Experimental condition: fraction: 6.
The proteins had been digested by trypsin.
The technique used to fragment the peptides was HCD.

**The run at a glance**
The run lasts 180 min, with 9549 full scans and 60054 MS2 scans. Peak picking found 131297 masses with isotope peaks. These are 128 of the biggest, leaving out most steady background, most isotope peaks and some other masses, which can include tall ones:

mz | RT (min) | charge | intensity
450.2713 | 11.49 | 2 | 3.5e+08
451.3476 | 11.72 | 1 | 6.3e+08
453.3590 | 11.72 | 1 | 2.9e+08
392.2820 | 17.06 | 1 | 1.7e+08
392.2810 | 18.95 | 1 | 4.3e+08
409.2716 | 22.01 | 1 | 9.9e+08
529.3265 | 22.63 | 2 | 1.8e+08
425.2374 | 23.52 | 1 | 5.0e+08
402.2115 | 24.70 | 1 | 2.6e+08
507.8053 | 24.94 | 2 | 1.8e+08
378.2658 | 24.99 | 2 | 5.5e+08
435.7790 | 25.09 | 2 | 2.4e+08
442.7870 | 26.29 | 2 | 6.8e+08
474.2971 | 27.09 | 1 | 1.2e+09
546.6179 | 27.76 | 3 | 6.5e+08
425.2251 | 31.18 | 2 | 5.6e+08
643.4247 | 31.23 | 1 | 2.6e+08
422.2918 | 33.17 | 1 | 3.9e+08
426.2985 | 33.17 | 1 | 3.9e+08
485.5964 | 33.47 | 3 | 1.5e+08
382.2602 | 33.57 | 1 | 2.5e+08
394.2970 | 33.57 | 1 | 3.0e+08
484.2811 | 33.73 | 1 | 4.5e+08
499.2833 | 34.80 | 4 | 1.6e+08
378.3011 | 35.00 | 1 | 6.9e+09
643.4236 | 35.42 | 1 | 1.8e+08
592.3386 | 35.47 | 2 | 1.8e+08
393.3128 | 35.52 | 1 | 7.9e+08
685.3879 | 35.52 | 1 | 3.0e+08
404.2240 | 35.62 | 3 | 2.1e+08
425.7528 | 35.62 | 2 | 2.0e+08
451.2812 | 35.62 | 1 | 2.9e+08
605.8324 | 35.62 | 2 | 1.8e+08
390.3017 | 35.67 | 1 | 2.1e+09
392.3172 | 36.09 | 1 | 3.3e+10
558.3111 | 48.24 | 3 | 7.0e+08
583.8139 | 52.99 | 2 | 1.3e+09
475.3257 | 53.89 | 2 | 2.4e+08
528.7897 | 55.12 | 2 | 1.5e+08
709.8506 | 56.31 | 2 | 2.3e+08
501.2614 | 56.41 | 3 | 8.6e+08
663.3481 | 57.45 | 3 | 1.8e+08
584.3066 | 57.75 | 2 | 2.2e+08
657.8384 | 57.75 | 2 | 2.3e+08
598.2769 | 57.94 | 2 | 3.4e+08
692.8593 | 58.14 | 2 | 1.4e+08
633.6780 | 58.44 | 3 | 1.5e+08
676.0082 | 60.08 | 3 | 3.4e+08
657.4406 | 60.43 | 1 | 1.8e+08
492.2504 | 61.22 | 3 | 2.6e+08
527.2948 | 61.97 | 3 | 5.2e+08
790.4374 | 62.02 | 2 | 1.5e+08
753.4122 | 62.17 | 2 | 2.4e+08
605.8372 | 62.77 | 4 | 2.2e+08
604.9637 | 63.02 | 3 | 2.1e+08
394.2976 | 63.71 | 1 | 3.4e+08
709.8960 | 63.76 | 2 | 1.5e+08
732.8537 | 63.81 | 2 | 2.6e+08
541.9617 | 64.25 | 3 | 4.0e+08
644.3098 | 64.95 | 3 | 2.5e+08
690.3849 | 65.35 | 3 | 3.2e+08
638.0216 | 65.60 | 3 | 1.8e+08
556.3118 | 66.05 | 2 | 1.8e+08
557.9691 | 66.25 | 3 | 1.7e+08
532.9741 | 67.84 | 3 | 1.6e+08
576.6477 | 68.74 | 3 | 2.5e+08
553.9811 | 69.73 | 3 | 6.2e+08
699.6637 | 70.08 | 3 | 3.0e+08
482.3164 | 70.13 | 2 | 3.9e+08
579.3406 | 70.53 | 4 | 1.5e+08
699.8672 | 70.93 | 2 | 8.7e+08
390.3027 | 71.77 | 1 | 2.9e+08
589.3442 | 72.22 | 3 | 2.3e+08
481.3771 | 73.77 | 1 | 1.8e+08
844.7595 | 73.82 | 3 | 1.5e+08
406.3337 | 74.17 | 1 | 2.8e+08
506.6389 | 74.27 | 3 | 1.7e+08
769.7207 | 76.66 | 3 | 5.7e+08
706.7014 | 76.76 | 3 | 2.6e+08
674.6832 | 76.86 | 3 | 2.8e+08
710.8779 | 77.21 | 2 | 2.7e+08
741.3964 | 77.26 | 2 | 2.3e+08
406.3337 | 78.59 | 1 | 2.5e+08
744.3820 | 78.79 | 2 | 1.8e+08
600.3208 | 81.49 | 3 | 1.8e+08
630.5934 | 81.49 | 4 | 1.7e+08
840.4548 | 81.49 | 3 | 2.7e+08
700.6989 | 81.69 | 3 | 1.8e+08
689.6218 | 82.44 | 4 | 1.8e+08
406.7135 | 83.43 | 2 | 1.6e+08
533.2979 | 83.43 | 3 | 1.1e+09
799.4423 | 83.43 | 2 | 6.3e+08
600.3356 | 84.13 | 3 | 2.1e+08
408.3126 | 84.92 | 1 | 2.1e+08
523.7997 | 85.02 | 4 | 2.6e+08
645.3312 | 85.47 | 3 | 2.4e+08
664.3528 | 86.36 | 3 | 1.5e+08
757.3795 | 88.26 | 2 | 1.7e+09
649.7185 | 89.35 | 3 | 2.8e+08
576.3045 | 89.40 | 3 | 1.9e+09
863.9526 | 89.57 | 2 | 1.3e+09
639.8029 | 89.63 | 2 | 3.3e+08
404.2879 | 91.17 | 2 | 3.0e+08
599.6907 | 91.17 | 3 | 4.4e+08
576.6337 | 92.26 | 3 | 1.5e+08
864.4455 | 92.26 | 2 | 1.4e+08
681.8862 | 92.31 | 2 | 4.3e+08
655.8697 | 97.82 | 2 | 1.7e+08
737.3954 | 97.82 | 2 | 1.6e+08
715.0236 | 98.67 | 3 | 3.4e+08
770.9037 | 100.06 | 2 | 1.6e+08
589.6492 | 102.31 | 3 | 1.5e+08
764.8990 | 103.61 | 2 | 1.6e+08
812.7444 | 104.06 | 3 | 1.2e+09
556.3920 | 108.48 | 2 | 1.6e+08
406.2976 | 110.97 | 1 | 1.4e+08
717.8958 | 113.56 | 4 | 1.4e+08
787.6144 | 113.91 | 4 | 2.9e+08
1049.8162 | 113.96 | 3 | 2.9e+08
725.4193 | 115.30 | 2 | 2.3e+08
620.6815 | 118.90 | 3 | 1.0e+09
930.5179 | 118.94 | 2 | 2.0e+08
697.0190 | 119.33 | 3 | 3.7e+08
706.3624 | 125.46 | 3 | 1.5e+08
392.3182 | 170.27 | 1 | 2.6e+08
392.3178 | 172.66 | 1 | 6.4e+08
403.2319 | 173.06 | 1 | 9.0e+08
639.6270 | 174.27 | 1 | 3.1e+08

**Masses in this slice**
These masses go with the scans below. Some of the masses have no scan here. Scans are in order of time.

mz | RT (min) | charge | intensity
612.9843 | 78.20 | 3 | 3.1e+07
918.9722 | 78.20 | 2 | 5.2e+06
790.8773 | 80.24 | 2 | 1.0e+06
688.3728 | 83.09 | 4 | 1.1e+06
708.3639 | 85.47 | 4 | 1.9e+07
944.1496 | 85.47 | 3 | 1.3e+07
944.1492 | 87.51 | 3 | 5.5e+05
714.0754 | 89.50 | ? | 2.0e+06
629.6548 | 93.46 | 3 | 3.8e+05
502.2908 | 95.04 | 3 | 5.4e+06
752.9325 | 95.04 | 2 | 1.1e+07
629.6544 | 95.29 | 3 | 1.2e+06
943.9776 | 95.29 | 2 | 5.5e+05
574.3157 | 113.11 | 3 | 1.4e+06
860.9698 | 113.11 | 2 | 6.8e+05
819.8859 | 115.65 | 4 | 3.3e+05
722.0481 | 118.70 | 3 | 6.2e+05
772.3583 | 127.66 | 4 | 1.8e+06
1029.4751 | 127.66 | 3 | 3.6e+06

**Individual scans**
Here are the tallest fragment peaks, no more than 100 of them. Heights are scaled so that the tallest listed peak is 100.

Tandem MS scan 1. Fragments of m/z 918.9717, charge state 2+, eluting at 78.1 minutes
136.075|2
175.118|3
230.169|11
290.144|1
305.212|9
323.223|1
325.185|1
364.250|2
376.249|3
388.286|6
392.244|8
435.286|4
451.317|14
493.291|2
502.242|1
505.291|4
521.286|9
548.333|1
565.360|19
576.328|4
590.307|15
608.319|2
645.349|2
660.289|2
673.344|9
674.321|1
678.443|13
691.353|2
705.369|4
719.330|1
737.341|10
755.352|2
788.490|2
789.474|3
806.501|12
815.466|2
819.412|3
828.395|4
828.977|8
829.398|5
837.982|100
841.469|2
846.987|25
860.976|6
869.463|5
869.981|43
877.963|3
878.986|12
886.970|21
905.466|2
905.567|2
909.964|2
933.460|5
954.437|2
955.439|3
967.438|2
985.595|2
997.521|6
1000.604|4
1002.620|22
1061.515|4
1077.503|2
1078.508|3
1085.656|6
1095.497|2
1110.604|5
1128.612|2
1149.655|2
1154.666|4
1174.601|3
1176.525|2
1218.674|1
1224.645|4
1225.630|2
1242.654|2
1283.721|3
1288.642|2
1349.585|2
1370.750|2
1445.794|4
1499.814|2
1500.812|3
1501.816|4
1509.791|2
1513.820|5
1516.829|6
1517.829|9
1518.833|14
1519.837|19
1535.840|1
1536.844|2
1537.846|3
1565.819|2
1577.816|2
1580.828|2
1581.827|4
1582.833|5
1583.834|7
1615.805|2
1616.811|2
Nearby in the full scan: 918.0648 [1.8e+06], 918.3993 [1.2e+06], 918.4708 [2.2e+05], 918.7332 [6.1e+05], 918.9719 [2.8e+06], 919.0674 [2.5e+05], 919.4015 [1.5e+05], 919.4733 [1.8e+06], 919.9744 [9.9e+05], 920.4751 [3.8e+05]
Peak identities:
m/z 451.317: y1
m/z 565.360: y2
m/z 678.443: y3
m/z 806.501: y4
m/z 905.567: y5
m/z 1002.620: y6
m/z 1149.655: y7
m/z 392.244: b1
m/z 521.286: b2
m/z 548.333: y2-NH3
m/z 788.490: y4-H2O
m/z 789.474: y4-NH3
m/z 985.595: y6-NH3
m/z 1085.656: y7-CH4SO
m/z 1218.674: y8-H3PO4
m/z 590.307: b3-H3PO4
m/z 737.341: b4-H3PO4
m/z 933.460: b6-H3PO4
m/z 967.438: b6-CH4SO
m/z 1061.515: b7-H3PO4
m/z 1095.497: b7-CH4SO
m/z 1174.601: b8-H3PO4
m/z 1288.642: b9-H3PO4
m/z 364.250: a1
m/z 493.291: a2
m/z 660.289: a3
m/z 869.981: parent-H3PO4++
m/z 886.970: parent-CH4SO++
m/z 909.964: parent-H2O++
m/z 325.185: internal-PVQ
m/z 305.212: tag ion
Assignment: [TMTpro]-SES[Phospho]M[Oxidation]PVQLNK[TMTpro] 99%

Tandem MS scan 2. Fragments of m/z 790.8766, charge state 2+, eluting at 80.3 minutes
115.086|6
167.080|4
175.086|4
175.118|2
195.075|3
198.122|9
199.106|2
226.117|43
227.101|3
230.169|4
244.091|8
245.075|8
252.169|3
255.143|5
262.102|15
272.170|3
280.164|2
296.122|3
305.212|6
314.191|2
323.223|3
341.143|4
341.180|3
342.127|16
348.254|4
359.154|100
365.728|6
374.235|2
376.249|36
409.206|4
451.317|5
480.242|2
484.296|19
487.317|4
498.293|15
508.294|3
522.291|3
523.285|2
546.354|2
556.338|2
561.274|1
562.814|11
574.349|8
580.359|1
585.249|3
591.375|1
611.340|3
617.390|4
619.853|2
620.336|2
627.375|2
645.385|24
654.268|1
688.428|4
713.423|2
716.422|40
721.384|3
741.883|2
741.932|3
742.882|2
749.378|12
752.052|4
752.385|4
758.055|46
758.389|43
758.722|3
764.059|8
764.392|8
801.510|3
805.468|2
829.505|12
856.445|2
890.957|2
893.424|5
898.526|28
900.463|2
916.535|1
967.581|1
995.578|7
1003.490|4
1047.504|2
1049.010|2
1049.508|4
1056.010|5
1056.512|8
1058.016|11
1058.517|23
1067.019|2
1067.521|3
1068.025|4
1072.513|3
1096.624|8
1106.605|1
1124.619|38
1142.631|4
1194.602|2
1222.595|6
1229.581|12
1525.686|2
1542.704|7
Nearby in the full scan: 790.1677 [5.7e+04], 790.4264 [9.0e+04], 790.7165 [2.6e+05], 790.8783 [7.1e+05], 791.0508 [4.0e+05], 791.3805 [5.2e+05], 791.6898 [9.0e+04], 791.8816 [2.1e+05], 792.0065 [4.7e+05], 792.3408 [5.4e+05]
Peak identities:
m/z 262.102: y2
m/z 359.154: y3
m/z 585.249: y5
m/z 376.249: b1
m/z 574.349: b3
m/z 645.385: b4
m/z 716.422: b5
m/z 829.505: b6
m/z 1222.595: b9
m/z 244.091: y2-H2O
m/z 245.075: y2-NH3
m/z 341.143: y3-H2O
m/z 342.127: y3-NH3
m/z 654.268: y6-H3PO4
m/z 556.338: b3-H2O
m/z 627.375: b4-H2O
m/z 898.526: b7-H3PO4
m/z 995.578: b8-H3PO4
m/z 1124.619: b9-H3PO4
m/z 348.254: a1
m/z 546.354: a3
m/z 617.390: a4
m/z 688.428: a5
m/z 801.510: a6
m/z 1194.602: a9
m/z 741.883: parent-H3PO4++
m/z 198.122: internal-PQ-CO
m/z 199.106: internal-PT
m/z 226.117: internal-PQ
m/z 227.101: internal-PE
m/z 341.180: internal-PTAA
m/z 305.212: tag ion
Assignment: [TMTpro]-APTAALS[Phospho]PEPQD 99%

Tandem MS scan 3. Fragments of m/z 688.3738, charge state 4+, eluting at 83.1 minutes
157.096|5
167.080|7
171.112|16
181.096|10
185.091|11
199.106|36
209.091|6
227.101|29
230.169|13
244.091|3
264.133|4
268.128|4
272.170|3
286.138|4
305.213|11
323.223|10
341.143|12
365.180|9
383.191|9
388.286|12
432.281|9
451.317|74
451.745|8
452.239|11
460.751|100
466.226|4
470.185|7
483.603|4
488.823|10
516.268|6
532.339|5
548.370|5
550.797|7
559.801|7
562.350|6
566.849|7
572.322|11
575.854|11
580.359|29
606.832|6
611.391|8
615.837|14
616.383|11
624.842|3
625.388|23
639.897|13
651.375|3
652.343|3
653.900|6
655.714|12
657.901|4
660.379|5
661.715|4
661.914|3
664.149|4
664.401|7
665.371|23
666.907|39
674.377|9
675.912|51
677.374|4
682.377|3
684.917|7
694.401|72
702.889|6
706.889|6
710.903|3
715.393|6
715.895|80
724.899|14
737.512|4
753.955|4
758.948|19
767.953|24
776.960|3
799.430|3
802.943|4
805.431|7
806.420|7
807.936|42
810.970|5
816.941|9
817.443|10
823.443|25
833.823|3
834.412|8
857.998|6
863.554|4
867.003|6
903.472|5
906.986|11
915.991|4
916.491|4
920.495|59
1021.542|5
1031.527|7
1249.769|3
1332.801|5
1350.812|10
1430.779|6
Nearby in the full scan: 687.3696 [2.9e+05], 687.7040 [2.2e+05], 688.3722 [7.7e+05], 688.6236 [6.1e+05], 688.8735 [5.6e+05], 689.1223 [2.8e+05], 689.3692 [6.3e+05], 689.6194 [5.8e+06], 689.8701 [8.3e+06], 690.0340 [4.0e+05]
Peak identities:
m/z 451.317: y1
m/z 580.359: y2
m/z 694.401: y3
m/z 823.443: y4
m/z 920.495: y5
m/z 460.751: y5++
m/z 1021.542: y6
m/z 559.801: y7++
m/z 737.512: b1
m/z 624.842: b6++
m/z 674.377: b7++
m/z 724.899: b8++
m/z 816.941: b10++
m/z 915.991: b12++
m/z 562.350: y2-H2O
m/z 677.374: y3-NH3
m/z 805.431: y4-H2O
m/z 806.420: y4-NH3
m/z 903.472: y5-NH3
m/z 451.745: y5-H2O++
m/z 452.239: y5-NH3++
m/z 550.797: y7-H2O++
m/z 863.554: b3-H3PO4
m/z 432.281: b3-H3PO4++
m/z 488.823: b4-H3PO4++
m/z 532.339: b5-H3PO4++
m/z 572.322: b5-H2O++
m/z 575.854: b6-H3PO4++
m/z 615.837: b6-H2O++
m/z 1249.769: b7-H3PO4
m/z 625.388: b7-H3PO4++
m/z 665.371: b7-H2O++
m/z 1350.812: b8-H3PO4
m/z 1430.779: b8-H2O
m/z 675.912: b8-H3PO4++
m/z 715.895: b8-H2O++
m/z 767.953: b10-H3PO4++
m/z 807.936: b10-H2O++
m/z 867.003: b12-H3PO4++
m/z 906.986: b12-H2O++
m/z 157.096: internal-PS-CO
m/z 167.080: internal-PS-H2O
m/z 171.112: internal-TP-CO
m/z 181.096: internal-TP-H2O
m/z 185.091: internal-PS
m/z 199.106: internal-TP
m/z 209.091: internal-PE-H2O
m/z 227.101: internal-PE
m/z 244.091: internal-EN
m/z 268.128: internal-TPS-H2O
m/z 286.138: internal-TPS
m/z 341.143: internal-PEN
m/z 383.191: internal-TPSP
m/z 470.185: internal-PENE
m/z 305.213: tag ion
m/z 817.443: b10++ M+1
m/z 916.491: b12++ M+1
Assignment: [TMTpro]-K[TMTpro]GS[Phospho]LSSVTPSPTPENEK[TMTpro] 98%

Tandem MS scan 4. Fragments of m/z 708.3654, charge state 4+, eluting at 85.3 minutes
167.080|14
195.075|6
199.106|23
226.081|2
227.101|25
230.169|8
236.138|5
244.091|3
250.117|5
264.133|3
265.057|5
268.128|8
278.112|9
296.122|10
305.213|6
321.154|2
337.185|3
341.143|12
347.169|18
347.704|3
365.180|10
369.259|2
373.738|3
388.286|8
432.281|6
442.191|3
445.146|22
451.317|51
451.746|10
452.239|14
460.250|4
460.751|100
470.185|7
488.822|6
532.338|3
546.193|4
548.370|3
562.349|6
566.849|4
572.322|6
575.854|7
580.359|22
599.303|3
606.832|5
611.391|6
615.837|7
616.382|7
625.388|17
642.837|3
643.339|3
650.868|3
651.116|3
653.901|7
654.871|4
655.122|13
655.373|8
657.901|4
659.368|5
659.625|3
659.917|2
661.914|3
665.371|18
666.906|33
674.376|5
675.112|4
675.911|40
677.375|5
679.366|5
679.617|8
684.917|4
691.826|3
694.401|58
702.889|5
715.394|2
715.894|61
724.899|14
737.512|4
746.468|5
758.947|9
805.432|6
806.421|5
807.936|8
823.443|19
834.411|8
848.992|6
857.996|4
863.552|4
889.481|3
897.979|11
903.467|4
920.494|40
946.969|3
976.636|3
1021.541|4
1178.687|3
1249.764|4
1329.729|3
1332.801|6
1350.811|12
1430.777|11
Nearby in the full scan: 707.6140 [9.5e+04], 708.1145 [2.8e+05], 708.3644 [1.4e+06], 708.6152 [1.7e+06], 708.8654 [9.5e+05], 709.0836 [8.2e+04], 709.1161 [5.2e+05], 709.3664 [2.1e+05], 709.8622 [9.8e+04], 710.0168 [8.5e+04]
Compared with scan 3, this peptide measures about 79.97 Da heavier. Recurring here: scan 3's b8++, y1, y2, y3, y4, y5, y5++ and y6.
Peak identities:
m/z 451.317: y1
m/z 580.359: y2
m/z 694.401: y3
m/z 347.704: y3++
m/z 823.443: y4
m/z 920.494: y5
m/z 460.751: y5++
m/z 1021.541: y6
m/z 691.826: y9++
m/z 737.512: b1
m/z 369.259: b1++
m/z 674.376: b7++
m/z 724.899: b8++
m/z 562.349: y2-H2O
m/z 677.375: y3-NH3
m/z 805.432: y4-H2O
m/z 806.421: y4-NH3
m/z 903.467: y5-NH3
m/z 451.746: y5-H2O++
m/z 452.239: y5-NH3++
m/z 642.837: y9-H3PO4++
m/z 863.552: b3-H3PO4
m/z 432.281: b3-H3PO4++
m/z 976.636: b4-H3PO4
m/z 488.822: b4-H3PO4++
m/z 532.338: b5-H3PO4++
m/z 572.322: b5-H2O++
m/z 575.854: b6-H3PO4++
m/z 615.837: b6-H2O++
m/z 1249.764: b7-H3PO4
m/z 1329.729: b7-H2O
m/z 625.388: b7-H3PO4++
m/z 665.371: b7-H2O++
m/z 1350.811: b8-H3PO4
m/z 1430.777: b8-H2O
m/z 675.911: b8-H3PO4++
m/z 715.894: b8-H2O++
m/z 807.936: b10-H3PO4++
m/z 946.969: b12-H2O++
m/z 199.106: internal-TP
m/z 226.081: internal-EN-H2O
m/z 227.101: internal-PE
m/z 244.091: internal-EN
m/z 265.057: internal-PS[Phospho]
m/z 341.143: internal-PEN
m/z 442.191: internal-TPEN
m/z 470.185: internal-PENE
m/z 305.213: tag ion
m/z 643.339: y9-H3PO4++ M+1
Assignment: [TMTpro]-K[TMTpro]GS[Phospho]LSSVTPS[Phospho]PTPENEK[TMTpro] 95%

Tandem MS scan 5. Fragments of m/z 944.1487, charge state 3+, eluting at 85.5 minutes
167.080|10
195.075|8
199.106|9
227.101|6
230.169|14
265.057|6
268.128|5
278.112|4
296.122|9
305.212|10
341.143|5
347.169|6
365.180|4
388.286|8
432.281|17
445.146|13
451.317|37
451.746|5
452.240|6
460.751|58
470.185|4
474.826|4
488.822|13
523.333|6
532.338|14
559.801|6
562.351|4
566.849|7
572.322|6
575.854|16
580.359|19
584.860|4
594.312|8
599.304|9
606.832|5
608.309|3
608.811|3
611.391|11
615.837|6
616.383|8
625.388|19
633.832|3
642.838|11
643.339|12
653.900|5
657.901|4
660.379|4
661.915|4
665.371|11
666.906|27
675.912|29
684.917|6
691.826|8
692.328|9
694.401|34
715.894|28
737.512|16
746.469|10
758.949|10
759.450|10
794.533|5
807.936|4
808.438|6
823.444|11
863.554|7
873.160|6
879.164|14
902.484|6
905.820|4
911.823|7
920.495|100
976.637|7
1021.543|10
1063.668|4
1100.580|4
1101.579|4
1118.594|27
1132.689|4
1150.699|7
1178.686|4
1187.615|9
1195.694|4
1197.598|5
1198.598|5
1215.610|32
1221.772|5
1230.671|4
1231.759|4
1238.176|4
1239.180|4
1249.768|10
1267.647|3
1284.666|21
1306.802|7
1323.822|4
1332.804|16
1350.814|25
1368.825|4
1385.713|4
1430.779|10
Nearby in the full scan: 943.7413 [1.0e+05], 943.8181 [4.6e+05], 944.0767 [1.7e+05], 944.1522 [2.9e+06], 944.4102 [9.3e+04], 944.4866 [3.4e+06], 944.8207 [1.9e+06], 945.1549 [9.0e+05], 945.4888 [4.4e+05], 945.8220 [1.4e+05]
Same neutral mass as scan 4, in a different charge state and at about the same time. Recurring here: scan 4's y1, y2, y3, y4, y5, y5++, y6 and y9++.
Peak identities:
m/z 451.317: y1
m/z 580.359: y2
m/z 694.401: y3
m/z 823.444: y4
m/z 920.495: y5
m/z 460.751: y5++
m/z 1021.543: y6
m/z 1118.594: y7
m/z 559.801: y7++
m/z 691.826: y9++
m/z 737.512: b1
m/z 794.533: b2
m/z 562.351: y2-H2O
m/z 902.484: y5-H2O
m/z 451.746: y5-H2O++
m/z 452.240: y5-NH3++
m/z 1100.580: y7-H2O
m/z 1187.615: y8-H3PO4
m/z 594.312: y8-H3PO4++
m/z 1284.666: y9-H3PO4
m/z 642.838: y9-H3PO4++
m/z 1385.713: y10-H3PO4
m/z 863.554: b3-H3PO4
m/z 432.281: b3-H3PO4++
m/z 976.637: b4-H3PO4
m/z 488.822: b4-H3PO4++
m/z 1063.668: b5-H3PO4
m/z 532.338: b5-H3PO4++
m/z 572.322: b5-H2O++
m/z 1150.699: b6-H3PO4
m/z 1230.671: b6-H2O
m/z 575.854: b6-H3PO4++
m/z 615.837: b6-H2O++
m/z 1249.768: b7-H3PO4
m/z 625.388: b7-H3PO4++
m/z 665.371: b7-H2O++
m/z 1350.814: b8-H3PO4
m/z 1430.779: b8-H2O
m/z 675.912: b8-H3PO4++
m/z 715.894: b8-H2O++
m/z 807.936: b10-H3PO4++
m/z 199.106: internal-TP
m/z 227.101: internal-PE
m/z 265.057: internal-PS[Phospho]
m/z 341.143: internal-PEN
m/z 470.185: internal-PENE
m/z 305.212: tag ion
m/z 643.339: y9-H3PO4++ M+1
m/z 692.328: y9++ M+1
m/z 808.438: b10-H3PO4++ M+1
m/z 1101.579: y7-H2O M+1
Assignment: [TMTpro]-K[TMTpro]GS[Phospho]LSSVTPS[Phospho]PTPENEK[TMTpro] 98%

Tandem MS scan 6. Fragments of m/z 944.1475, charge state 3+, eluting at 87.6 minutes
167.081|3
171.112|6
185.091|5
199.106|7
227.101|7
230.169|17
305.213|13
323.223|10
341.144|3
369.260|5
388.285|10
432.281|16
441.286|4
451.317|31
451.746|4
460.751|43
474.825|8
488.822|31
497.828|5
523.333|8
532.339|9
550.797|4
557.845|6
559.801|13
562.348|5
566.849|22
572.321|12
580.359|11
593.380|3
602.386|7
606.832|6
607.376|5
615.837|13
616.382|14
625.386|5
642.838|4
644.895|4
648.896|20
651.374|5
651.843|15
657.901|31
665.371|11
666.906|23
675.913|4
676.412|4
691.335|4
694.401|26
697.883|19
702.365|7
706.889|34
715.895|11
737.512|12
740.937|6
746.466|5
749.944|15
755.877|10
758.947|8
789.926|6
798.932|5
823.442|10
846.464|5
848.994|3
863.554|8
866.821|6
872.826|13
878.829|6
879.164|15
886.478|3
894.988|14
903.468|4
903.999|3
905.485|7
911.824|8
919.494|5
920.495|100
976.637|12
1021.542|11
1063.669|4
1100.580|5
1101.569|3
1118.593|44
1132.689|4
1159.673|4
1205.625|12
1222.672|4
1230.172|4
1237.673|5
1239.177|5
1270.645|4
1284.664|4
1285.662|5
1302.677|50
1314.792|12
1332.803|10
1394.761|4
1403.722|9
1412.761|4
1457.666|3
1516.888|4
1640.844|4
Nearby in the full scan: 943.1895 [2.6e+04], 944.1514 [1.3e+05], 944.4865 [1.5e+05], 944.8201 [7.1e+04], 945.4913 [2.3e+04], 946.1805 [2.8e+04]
Same precursor as scan 5, but 2 min later. A modification may sit on another residue here, which would move the fragments between the two sites. The peaks in common include that scan's y2, y3, y4, y5, y5++, y6, y7 and y7++.
Peak identities:
m/z 451.317: y1
m/z 580.359: y2
m/z 694.401: y3
m/z 823.442: y4
m/z 920.495: y5
m/z 460.751: y5++
m/z 1021.542: y6
m/z 1118.593: y7
m/z 559.801: y7++
m/z 1205.625: y8
m/z 1302.677: y9
m/z 651.843: y9++
m/z 1403.722: y10
m/z 702.365: y10++
m/z 737.512: b1
m/z 369.260: b1++
m/z 562.348: y2-H2O
m/z 903.468: y5-NH3
m/z 451.746: y5-H2O++
m/z 1100.580: y7-H2O
m/z 1101.569: y7-NH3
m/z 550.797: y7-H2O++
m/z 1284.664: y9-H2O
m/z 1285.662: y9-NH3
m/z 642.838: y9-H2O++
m/z 863.554: b3-H3PO4
m/z 432.281: b3-H3PO4++
m/z 976.637: b4-H3PO4
m/z 488.822: b4-H3PO4++
m/z 1063.669: b5-H3PO4
m/z 532.339: b5-H3PO4++
m/z 572.321: b5-H2O++
m/z 615.837: b6-H3PO4++
m/z 665.371: b7-H3PO4++
m/z 715.895: b8-H3PO4++
m/z 755.877: b8-H2O++
m/z 167.081: internal-PS-H2O
m/z 171.112: internal-TP-CO
m/z 185.091: internal-PS
m/z 199.106: internal-TP
m/z 227.101: internal-PE
m/z 341.144: internal-PEN
m/z 305.213: tag ion
Assignment: [TMTpro]-K[TMTpro]GS[Phospho]LSS[Phospho]VTPSPTPENEK[TMTpro] 80%; or [TMTpro]-K[TMTpro]GS[Phospho]LS[Phospho]SVTPSPTPENEK[TMTpro] 10%; or [TMTpro]-K[TMTpro]GSLS[Phospho]S[Phospho]VTPSPTPENEK[TMTpro] 5%
Same sequence; the site is what is uncertain.

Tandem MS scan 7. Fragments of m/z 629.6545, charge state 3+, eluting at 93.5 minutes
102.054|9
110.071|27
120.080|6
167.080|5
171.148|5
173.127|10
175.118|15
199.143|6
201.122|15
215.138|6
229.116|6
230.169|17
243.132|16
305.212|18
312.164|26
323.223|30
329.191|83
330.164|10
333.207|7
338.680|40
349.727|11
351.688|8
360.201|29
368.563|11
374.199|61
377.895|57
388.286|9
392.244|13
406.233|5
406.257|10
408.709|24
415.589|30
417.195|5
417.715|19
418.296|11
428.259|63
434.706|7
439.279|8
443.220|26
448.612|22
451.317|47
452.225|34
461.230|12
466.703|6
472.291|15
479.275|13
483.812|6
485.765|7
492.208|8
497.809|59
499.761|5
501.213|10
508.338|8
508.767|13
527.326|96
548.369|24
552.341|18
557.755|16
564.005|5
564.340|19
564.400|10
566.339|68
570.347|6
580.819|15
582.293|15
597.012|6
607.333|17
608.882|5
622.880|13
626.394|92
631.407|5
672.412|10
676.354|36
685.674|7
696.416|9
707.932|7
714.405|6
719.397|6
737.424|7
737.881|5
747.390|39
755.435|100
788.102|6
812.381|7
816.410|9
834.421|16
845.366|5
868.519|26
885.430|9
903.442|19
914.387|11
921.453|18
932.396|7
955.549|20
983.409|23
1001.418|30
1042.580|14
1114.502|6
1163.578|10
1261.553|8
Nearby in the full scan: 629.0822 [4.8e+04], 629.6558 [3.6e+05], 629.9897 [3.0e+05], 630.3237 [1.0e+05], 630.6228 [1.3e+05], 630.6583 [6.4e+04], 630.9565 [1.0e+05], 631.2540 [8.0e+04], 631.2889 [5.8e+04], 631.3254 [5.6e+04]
Peak identities:
m/z 175.118: y1
m/z 329.191: y3
m/z 428.259: y4
m/z 527.326: y5
m/z 626.394: y6
m/z 755.435: y7
m/z 868.519: y8
m/z 955.549: y9
m/z 1042.580: y10
m/z 392.244: b1
m/z 479.275: b2
m/z 607.333: b3
m/z 845.366: b5
m/z 932.396: b6
m/z 1261.553: b9
m/z 312.164: y3-NH3
m/z 737.424: y7-H2O
m/z 676.354: b4-H3PO4
m/z 747.390: b5-H3PO4
m/z 834.421: b6-H3PO4
m/z 914.387: b6-H2O
m/z 921.453: b7-H3PO4
m/z 1001.418: b7-H2O
m/z 1114.502: b8-H2O
m/z 1163.578: b9-H3PO4
m/z 330.164: internal-SLE
m/z 417.195: internal-SSLE
m/z 102.054: imm. E
m/z 305.212: tag ion
Assignment: [TMTpro]-SSQS[Phospho]ASSLEVVVPGR 99%

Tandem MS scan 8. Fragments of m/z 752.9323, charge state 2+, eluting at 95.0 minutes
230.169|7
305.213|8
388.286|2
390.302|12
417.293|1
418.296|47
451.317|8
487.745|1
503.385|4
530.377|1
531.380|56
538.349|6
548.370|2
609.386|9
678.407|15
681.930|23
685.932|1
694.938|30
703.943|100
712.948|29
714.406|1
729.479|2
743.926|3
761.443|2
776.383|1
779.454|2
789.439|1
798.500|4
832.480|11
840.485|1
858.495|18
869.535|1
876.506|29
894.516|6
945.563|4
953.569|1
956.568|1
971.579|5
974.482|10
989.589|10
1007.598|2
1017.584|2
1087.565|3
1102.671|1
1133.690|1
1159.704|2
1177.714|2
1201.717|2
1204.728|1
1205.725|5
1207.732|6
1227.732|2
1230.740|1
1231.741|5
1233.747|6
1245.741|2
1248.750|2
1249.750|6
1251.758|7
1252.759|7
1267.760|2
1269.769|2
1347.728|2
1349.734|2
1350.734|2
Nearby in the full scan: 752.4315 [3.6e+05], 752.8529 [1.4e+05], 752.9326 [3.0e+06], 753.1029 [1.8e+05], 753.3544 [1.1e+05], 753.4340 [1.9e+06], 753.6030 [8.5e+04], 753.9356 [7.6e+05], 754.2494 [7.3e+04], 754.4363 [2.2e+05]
Peak identities:
m/z 451.317: y1
m/z 538.349: y2
m/z 609.386: y3
m/z 776.383: y4
m/z 974.482: y6
m/z 487.745: y6++
m/z 1087.565: y7
m/z 418.296: b1
m/z 531.380: b2
m/z 729.479: b4
m/z 678.407: y4-H3PO4
m/z 779.454: y5-H3PO4
m/z 876.506: y6-H3PO4
m/z 989.589: y7-H3PO4
m/z 798.500: b5-H3PO4
m/z 869.535: b6-H3PO4
m/z 956.568: b7-H3PO4
m/z 390.302: a1
m/z 503.385: a2
m/z 703.943: parent-H3PO4++
m/z 743.926: parent-H2O++
m/z 305.213: tag ion
Assignment: [TMTpro]-IIPTS[Phospho]ASK[TMTpro] 99%

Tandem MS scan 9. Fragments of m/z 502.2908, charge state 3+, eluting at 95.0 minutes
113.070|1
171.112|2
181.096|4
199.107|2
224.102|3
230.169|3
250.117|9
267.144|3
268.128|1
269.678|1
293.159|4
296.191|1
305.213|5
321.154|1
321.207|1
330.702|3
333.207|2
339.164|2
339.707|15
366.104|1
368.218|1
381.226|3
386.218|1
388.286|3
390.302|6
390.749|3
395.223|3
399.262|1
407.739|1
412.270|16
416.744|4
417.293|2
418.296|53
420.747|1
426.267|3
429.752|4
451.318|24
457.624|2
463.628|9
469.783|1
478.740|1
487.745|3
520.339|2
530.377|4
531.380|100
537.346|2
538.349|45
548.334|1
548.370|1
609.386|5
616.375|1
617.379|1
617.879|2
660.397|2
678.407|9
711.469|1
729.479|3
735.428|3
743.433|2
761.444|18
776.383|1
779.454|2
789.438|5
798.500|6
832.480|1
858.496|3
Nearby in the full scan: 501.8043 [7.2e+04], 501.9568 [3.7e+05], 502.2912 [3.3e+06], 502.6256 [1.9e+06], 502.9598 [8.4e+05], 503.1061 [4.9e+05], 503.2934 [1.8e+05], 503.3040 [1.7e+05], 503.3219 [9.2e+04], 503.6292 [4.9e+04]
Same neutral mass as scan 8, in a different charge state and at about the same time. Shared peaks include that scan's b1, b2, b4, y1, y2, y3, y4 and y6++.
Peak identities:
m/z 451.318: y1
m/z 538.349: y2
m/z 269.678: y2++
m/z 609.386: y3
m/z 776.383: y4
m/z 487.745: y6++
m/z 418.296: b1
m/z 531.380: b2
m/z 729.479: b4
m/z 520.339: y2-H2O
m/z 296.191: y3-H2O++
m/z 678.407: y4-H3PO4
m/z 339.707: y4-H3PO4++
m/z 779.454: y5-H3PO4
m/z 478.740: y6-H2O++
m/z 711.469: b4-H2O
m/z 798.500: b5-H3PO4
m/z 390.302: a1
m/z 171.112: internal-PT-CO
m/z 181.096: internal-PT-H2O
m/z 199.107: internal-PT
m/z 366.104: internal-PTS[Phospho]
m/z 305.213: tag ion
Assignment: [TMTpro]-IIPTS[Phospho]ASK[TMTpro] 99%

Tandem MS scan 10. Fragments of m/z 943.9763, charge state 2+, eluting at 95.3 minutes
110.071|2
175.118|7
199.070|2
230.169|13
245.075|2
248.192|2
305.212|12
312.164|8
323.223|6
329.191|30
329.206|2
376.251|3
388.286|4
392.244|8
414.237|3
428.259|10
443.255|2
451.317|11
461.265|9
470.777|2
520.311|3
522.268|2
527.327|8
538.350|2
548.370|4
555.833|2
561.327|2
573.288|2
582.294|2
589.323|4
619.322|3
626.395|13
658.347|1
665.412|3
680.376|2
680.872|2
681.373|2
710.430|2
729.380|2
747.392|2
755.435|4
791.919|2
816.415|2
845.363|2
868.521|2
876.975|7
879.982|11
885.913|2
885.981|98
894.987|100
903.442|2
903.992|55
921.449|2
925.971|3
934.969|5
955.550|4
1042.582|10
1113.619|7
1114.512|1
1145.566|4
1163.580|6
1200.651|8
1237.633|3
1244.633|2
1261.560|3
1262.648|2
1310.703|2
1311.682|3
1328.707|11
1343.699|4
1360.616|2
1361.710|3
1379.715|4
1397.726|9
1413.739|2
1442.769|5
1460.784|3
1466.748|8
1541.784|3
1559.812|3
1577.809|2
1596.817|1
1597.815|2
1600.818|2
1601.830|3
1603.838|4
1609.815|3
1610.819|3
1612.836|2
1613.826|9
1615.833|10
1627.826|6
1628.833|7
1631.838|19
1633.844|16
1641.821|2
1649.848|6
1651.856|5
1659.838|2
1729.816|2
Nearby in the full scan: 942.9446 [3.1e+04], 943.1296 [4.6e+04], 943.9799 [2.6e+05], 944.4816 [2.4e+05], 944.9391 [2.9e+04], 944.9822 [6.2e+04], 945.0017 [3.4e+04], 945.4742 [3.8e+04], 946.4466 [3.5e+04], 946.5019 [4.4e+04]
Same neutral mass as scan 7, in a different charge state, but 2 min later. A modification may sit on another residue here, which would move the fragments between the two sites. The peaks in common include that scan's y3, y4, y5, y6, y7, y8, y9 and y10.
Peak identities:
m/z 175.118: y1
m/z 329.191: y3
m/z 428.259: y4
m/z 527.327: y5
m/z 626.395: y6
m/z 755.435: y7
m/z 868.521: y8
m/z 955.550: y9
m/z 1042.582: y10
m/z 1113.619: y11
m/z 1200.651: y12
m/z 1328.707: y13
m/z 392.244: b1
m/z 845.363: b5
m/z 1261.560: b9
m/z 1360.616: b10
m/z 312.164: y3-NH3
m/z 1310.703: y13-H2O
m/z 1311.682: y13-NH3
m/z 1397.726: y14-H3PO4
m/z 461.265: b2-H3PO4
m/z 589.323: b3-H3PO4
m/z 747.392: b5-H3PO4
m/z 921.449: b7-H3PO4
m/z 1114.512: b8-H2O
m/z 1163.580: b9-H3PO4
m/z 1262.648: b10-H3PO4
m/z 1361.710: b11-H3PO4
m/z 1460.784: b12-H3PO4
m/z 894.987: parent-H3PO4++
m/z 934.969: parent-H2O++
m/z 305.212: tag ion
Assignment: [TMTpro]-SS[Phospho]QSASSLEVVVPGR 99%

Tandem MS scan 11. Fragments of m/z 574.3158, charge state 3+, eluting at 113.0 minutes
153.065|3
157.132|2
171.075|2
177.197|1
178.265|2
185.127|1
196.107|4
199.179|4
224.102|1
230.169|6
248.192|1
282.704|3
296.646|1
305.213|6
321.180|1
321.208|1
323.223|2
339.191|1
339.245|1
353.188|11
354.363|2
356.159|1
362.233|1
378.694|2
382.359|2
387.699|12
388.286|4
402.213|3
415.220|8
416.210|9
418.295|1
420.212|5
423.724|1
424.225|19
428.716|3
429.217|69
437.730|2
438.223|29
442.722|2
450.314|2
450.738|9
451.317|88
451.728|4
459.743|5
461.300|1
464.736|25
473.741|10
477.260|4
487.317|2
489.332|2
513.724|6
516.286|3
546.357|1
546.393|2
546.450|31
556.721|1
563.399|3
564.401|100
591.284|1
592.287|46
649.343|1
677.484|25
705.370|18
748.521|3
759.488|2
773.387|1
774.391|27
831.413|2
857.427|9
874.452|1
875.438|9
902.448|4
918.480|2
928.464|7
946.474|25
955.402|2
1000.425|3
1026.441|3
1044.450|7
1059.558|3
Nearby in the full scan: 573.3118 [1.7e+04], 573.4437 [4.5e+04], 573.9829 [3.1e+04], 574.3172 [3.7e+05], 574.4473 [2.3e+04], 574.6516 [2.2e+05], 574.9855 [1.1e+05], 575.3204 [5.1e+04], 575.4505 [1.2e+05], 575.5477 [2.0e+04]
Peak identities:
m/z 451.317: y1
m/z 564.401: y2
m/z 282.704: y2++
m/z 677.484: y3
m/z 339.245: y3++
m/z 748.521: y4
m/z 362.233: b1
m/z 477.260: b2
m/z 592.287: b3
m/z 705.370: b4
m/z 1044.450: b7
m/z 546.393: y2-H2O
m/z 774.391: b5-H3PO4
m/z 875.438: b6-H3PO4
m/z 955.402: b6-H2O
m/z 946.474: b7-H3PO4
m/z 1026.441: b7-H2O
m/z 1059.558: b8-H3PO4
m/z 157.132: internal-AI-CO
m/z 185.127: internal-AI
m/z 305.213: tag ion
Assignment: [TMTpro]-GDDLS[Phospho]TAILK[TMTpro] 99%

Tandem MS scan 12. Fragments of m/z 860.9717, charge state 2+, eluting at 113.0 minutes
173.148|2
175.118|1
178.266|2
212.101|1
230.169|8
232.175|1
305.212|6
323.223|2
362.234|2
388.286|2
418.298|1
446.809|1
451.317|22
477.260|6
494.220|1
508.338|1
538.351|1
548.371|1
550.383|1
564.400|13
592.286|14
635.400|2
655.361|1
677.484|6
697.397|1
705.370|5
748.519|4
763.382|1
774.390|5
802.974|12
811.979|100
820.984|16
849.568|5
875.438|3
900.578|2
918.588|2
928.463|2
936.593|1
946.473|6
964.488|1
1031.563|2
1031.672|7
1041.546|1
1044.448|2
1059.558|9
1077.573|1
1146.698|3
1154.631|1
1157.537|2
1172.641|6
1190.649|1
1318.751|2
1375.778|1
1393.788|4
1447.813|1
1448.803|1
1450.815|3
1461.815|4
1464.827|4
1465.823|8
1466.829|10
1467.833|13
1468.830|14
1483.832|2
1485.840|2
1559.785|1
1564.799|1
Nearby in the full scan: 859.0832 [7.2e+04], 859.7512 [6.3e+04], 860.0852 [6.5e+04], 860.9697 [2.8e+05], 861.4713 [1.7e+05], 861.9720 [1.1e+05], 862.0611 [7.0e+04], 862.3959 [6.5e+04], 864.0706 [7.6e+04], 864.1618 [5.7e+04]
The same neutral mass as scan 11, in a different charge state and at about the same time. Recurring here: scan 11's b2, b3, b4, b7, y1, y2, y3 and y4.
Peak identities:
m/z 451.317: y1
m/z 564.400: y2
m/z 677.484: y3
m/z 748.519: y4
m/z 849.568: y5
m/z 362.234: b1
m/z 477.260: b2
m/z 592.286: b3
m/z 705.370: b4
m/z 1044.448: b7
m/z 1157.537: b8
m/z 918.588: y6-H3PO4
m/z 1031.672: y7-H3PO4
m/z 1146.698: y8-H3PO4
m/z 774.390: b5-H3PO4
m/z 875.438: b6-H3PO4
m/z 946.473: b7-H3PO4
m/z 1059.558: b8-H3PO4
m/z 1172.641: b9-H3PO4
m/z 811.979: parent-H3PO4++
m/z 305.212: tag ion
Assignment: [TMTpro]-GDDLS[Phospho]TAILK[TMTpro] 99%

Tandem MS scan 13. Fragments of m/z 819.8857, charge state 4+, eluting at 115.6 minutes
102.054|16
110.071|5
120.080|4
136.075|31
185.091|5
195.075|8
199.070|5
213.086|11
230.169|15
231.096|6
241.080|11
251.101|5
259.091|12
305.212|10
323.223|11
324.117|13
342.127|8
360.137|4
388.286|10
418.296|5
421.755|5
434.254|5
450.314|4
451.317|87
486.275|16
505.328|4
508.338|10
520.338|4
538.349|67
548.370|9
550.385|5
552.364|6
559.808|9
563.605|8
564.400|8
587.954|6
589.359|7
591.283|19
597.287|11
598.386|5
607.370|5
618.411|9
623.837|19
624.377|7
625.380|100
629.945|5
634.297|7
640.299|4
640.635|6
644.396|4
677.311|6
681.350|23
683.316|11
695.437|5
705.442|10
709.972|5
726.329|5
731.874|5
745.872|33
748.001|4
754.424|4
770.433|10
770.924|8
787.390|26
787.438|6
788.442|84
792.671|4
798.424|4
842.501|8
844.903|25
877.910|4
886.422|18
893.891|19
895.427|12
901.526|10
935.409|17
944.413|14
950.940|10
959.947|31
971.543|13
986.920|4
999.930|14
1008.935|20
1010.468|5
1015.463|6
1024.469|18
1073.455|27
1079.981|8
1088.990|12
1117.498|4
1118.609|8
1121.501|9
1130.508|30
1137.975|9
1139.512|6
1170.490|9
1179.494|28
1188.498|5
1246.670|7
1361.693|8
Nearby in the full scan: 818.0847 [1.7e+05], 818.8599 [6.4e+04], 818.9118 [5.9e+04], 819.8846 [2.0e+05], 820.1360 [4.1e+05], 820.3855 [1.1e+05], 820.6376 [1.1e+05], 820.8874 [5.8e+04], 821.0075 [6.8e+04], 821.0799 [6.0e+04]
Peak identities:
m/z 451.317: y1
m/z 538.349: y2
m/z 625.380: y3
m/z 788.442: y4
m/z 901.526: y5
m/z 505.328: b2
m/z 618.411: b3
m/z 705.442: b4
m/z 842.501: b5
m/z 421.755: b5++
m/z 971.543: b6
m/z 486.275: b6++
m/z 1118.609: b7
m/z 559.808: b7++
m/z 1246.670: b8
m/z 623.837: b8++
m/z 1361.693: b9
m/z 681.350: b9++
m/z 745.872: b10++
m/z 893.891: b12++
m/z 944.413: b13++
m/z 1008.935: b14++
m/z 1073.455: b15++
m/z 1137.975: b16++
m/z 1188.498: b17++
m/z 520.338: y2-H2O
m/z 607.370: y3-H2O
m/z 770.433: y4-H2O
m/z 787.390: b11-H3PO4++
m/z 844.903: b12-H3PO4++
m/z 895.427: b13-H3PO4++
m/z 935.409: b13-H2O++
m/z 959.947: b14-H3PO4++
m/z 999.930: b14-H2O++
m/z 1024.469: b15-H3PO4++
m/z 1088.990: b16-H3PO4++
m/z 1139.512: b17-H3PO4++
m/z 1179.494: b17-H2O++
m/z 213.086: internal-TE-H2O
m/z 231.096: internal-TE
m/z 241.080: internal-EE-H2O
m/z 251.101: internal-YS
m/z 259.091: internal-EE
m/z 342.127: internal-TEE-H2O
m/z 360.137: internal-TEE
m/z 102.054: imm. E
m/z 110.071: imm. H
m/z 120.080: imm. F
m/z 136.075: imm. Y
m/z 305.212: tag ion
Assignment: [TMTpro]-SLLSHEFQDET[Phospho]DTEEETLYSSK[TMTpro] 40%; or [TMTpro]-SLLSHEFQDETDT[Phospho]EEETLYSSK[TMTpro] 35%
Same sequence; the site is what is uncertain.

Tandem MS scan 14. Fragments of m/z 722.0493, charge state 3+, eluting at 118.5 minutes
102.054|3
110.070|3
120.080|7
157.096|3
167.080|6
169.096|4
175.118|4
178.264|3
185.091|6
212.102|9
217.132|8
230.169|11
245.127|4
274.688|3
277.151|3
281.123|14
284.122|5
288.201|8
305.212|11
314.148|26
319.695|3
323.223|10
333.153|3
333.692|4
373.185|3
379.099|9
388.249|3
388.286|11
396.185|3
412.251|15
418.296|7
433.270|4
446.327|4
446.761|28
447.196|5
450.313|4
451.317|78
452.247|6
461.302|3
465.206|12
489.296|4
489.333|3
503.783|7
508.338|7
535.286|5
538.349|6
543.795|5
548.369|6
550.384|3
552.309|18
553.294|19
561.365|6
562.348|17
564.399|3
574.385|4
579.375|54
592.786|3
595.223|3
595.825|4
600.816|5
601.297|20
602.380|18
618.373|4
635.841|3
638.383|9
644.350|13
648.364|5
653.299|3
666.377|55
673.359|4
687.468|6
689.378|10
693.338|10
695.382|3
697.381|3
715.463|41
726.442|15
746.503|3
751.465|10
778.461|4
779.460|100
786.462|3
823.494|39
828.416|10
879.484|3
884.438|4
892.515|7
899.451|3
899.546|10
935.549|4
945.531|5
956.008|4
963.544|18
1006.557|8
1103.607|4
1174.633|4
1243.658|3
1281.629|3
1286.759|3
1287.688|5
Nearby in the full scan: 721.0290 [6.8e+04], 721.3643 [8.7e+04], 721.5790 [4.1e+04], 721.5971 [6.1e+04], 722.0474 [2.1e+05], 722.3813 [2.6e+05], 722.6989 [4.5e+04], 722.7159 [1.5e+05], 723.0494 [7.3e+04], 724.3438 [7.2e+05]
Peak identities:
m/z 451.317: y1
m/z 579.375: y2
m/z 726.442: y3
m/z 823.494: y4
m/z 412.251: y4++
m/z 601.297: y7++
m/z 693.338: y9++
m/z 452.247: b1
m/z 553.294: b2
m/z 666.377: b3
m/z 779.460: b4
m/z 963.544: b6
m/z 1174.633: b8
m/z 561.365: y2-H2O
m/z 562.348: y2-NH3
m/z 892.515: y5-H3PO4
m/z 446.761: y5-H3PO4++
m/z 1006.557: y6-H3PO4
m/z 503.783: y6-H3PO4++
m/z 1103.607: y7-H3PO4
m/z 552.309: y7-H3PO4++
m/z 592.786: y7-NH3++
m/z 595.825: y8-H3PO4++
m/z 1287.688: y9-H3PO4
m/z 644.350: y9-H3PO4++
m/z 489.296: b2-CH4SO
m/z 535.286: b2-H2O
m/z 602.380: b3-CH4SO
m/z 648.364: b3-H2O
m/z 715.463: b4-CH4SO
m/z 899.546: b6-CH4SO
m/z 945.531: b6-H2O
m/z 1243.658: b9-H3PO4
m/z 638.383: a3
m/z 751.465: a4
m/z 935.549: a6
m/z 157.096: internal-PS-CO
m/z 167.080: internal-PS-H2O
m/z 185.091: internal-PS
m/z 212.102: internal-PN
m/z 217.132: internal-PF-CO
m/z 245.127: internal-PF
m/z 373.185: internal-PFQ
m/z 379.099: internal-PNS[Phospho]
m/z 396.185: internal-PSPN
m/z 120.080: imm. F
m/z 305.212: tag ion
Assignment: [TMTpro]-M[Oxidation]TLIPSPNS[Phospho]PFQK[TMTpro] 99%

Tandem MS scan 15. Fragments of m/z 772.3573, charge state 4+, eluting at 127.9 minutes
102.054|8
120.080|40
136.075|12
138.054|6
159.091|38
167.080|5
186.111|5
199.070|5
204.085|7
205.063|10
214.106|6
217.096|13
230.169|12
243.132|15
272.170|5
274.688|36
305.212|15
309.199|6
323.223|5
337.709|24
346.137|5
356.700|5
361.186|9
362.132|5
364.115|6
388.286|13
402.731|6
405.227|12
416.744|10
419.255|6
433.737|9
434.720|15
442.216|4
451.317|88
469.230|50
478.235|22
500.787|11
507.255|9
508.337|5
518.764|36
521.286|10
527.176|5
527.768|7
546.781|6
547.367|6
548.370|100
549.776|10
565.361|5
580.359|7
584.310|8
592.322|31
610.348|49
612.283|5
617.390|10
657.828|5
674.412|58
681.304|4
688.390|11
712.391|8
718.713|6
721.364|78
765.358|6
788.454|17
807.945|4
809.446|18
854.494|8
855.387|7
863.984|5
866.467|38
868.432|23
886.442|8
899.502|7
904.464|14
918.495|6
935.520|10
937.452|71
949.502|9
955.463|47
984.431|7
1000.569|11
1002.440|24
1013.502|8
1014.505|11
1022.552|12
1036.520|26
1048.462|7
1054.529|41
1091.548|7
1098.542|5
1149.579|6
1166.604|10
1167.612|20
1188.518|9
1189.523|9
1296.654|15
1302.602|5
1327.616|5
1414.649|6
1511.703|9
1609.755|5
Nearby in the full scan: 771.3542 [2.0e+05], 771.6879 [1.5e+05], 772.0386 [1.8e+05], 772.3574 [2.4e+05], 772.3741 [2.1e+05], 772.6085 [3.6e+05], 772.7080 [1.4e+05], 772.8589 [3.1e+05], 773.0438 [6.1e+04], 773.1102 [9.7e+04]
Peak identities:
m/z 451.317: y1
m/z 548.370: y2
m/z 274.688: y2++
m/z 521.286: b2
m/z 592.322: b3
m/z 721.364: b4
m/z 868.432: b5
m/z 955.463: b6
m/z 1054.529: b7
m/z 1167.612: b8
m/z 1296.654: b9
m/z 617.390: y3-H3PO4
m/z 309.199: y3-H3PO4++
m/z 674.412: y4-H3PO4
m/z 337.709: y4-H3PO4++
m/z 788.454: y5-H3PO4
m/z 935.520: y6-H3PO4
m/z 1022.552: y7-H3PO4
m/z 1166.604: y9-H3PO4
m/z 765.358: y12-H3PO4++
m/z 937.452: b6-H2O
m/z 1036.520: b7-H2O
m/z 205.063: internal-M[Oxidation]G
m/z 243.132: internal-LE
m/z 364.115: internal-SEM[Oxidation]
m/z 527.176: internal-YSEM[Oxidation]
m/z 102.054: imm. E
m/z 120.080: imm. F
m/z 136.075: imm. Y
m/z 305.212: tag ion
Assignment: [TMTpro]-ESAEFSVLEYSEM[Oxidation]GSSFNGS[Phospho]PK[TMTpro] 99%

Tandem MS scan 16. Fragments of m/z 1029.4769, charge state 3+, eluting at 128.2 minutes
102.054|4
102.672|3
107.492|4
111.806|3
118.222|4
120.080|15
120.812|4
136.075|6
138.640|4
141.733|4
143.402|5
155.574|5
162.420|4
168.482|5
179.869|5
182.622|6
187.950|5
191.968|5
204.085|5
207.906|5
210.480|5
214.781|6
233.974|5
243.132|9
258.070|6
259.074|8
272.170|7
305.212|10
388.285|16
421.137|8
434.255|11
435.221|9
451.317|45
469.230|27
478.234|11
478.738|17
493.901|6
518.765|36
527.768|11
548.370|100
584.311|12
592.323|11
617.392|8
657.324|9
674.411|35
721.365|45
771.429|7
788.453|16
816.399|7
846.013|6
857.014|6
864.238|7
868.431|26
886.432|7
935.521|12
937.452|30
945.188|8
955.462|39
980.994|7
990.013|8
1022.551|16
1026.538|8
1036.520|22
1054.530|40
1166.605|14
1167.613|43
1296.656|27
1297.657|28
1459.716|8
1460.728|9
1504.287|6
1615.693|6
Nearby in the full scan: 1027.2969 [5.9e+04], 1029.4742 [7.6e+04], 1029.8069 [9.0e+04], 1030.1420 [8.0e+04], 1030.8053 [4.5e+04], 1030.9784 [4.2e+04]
The same neutral mass as scan 15, at another charge and at about the same time. Recurring here: that scan's b4, b5, b6, b7, b8, b9, y1 and y2.
Peak identities:
m/z 451.317: y1
m/z 548.370: y2
m/z 886.432: y5
m/z 434.255: b1
m/z 592.323: b3
m/z 721.365: b4
m/z 868.431: b5
m/z 955.462: b6
m/z 1054.530: b7
m/z 1167.613: b8
m/z 1296.656: b9
m/z 1459.716: b10
m/z 617.392: y3-H3PO4
m/z 674.411: y4-H3PO4
m/z 788.453: y5-H3PO4
m/z 935.521: y6-H3PO4
m/z 1022.551: y7-H3PO4
m/z 1166.605: y9-H3PO4
m/z 657.324: y10-H3PO4++
m/z 937.452: b6-H2O
m/z 1036.520: b7-H2O
m/z 1026.538: a7
m/z 243.132: internal-LE
m/z 421.137: internal-SEM[Oxidation]G
m/z 102.054: imm. E
m/z 120.080: imm. F
m/z 136.075: imm. Y
m/z 305.212: tag ion
m/z 1297.657: b9 M+1
m/z 1460.728: b10 M+1
Assignment: [TMTpro]-ESAEFSVLEYSEM[Oxidation]GSSFNGS[Phospho]PK[TMTpro] 99%

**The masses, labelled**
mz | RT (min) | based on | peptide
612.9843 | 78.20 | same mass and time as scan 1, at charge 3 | [TMTpro]-SES[Phospho]M[Oxidation]PVQLNK[TMTpro]
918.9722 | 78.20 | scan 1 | [TMTpro]-SES[Phospho]M[Oxidation]PVQLNK[TMTpro]
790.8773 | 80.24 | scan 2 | [TMTpro]-APTAALS[Phospho]PEPQD
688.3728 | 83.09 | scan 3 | [TMTpro]-K[TMTpro]GS[Phospho]LSSVTPSPTPENEK[TMTpro]
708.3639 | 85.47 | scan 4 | [TMTpro]-K[TMTpro]GS[Phospho]LSSVTPS[Phospho]PTPENEK[TMTpro]
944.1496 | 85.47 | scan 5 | [TMTpro]-K[TMTpro]GS[Phospho]LSSVTPS[Phospho]PTPENEK[TMTpro]
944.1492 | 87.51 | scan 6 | [TMTpro]-K[TMTpro]GS[Phospho]LSS[Phospho]VTPSPTPENEK[TMTpro] (site uncertain)
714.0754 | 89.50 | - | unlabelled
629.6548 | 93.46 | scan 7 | [TMTpro]-SSQS[Phospho]ASSLEVVVPGR
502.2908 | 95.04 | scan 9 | [TMTpro]-IIPTS[Phospho]ASK[TMTpro]
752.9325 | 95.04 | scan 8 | [TMTpro]-IIPTS[Phospho]ASK[TMTpro]
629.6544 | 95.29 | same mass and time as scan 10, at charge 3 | [TMTpro]-SS[Phospho]QSASSLEVVVPGR
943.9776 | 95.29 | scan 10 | [TMTpro]-SS[Phospho]QSASSLEVVVPGR
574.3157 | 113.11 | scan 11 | [TMTpro]-GDDLS[Phospho]TAILK[TMTpro]
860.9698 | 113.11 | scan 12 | [TMTpro]-GDDLS[Phospho]TAILK[TMTpro]
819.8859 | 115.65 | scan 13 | [TMTpro]-SLLSHEFQDET[Phospho]DTEEETLYSSK[TMTpro] (only a guess)
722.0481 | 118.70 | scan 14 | [TMTpro]-M[Oxidation]TLIPSPNS[Phospho]PFQK[TMTpro]
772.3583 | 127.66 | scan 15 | [TMTpro]-ESAEFSVLEYSEM[Oxidation]GSSFNGS[Phospho]PK[TMTpro]
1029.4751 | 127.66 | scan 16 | [TMTpro]-ESAEFSVLEYSEM[Oxidation]GSSFNGS[Phospho]PK[TMTpro]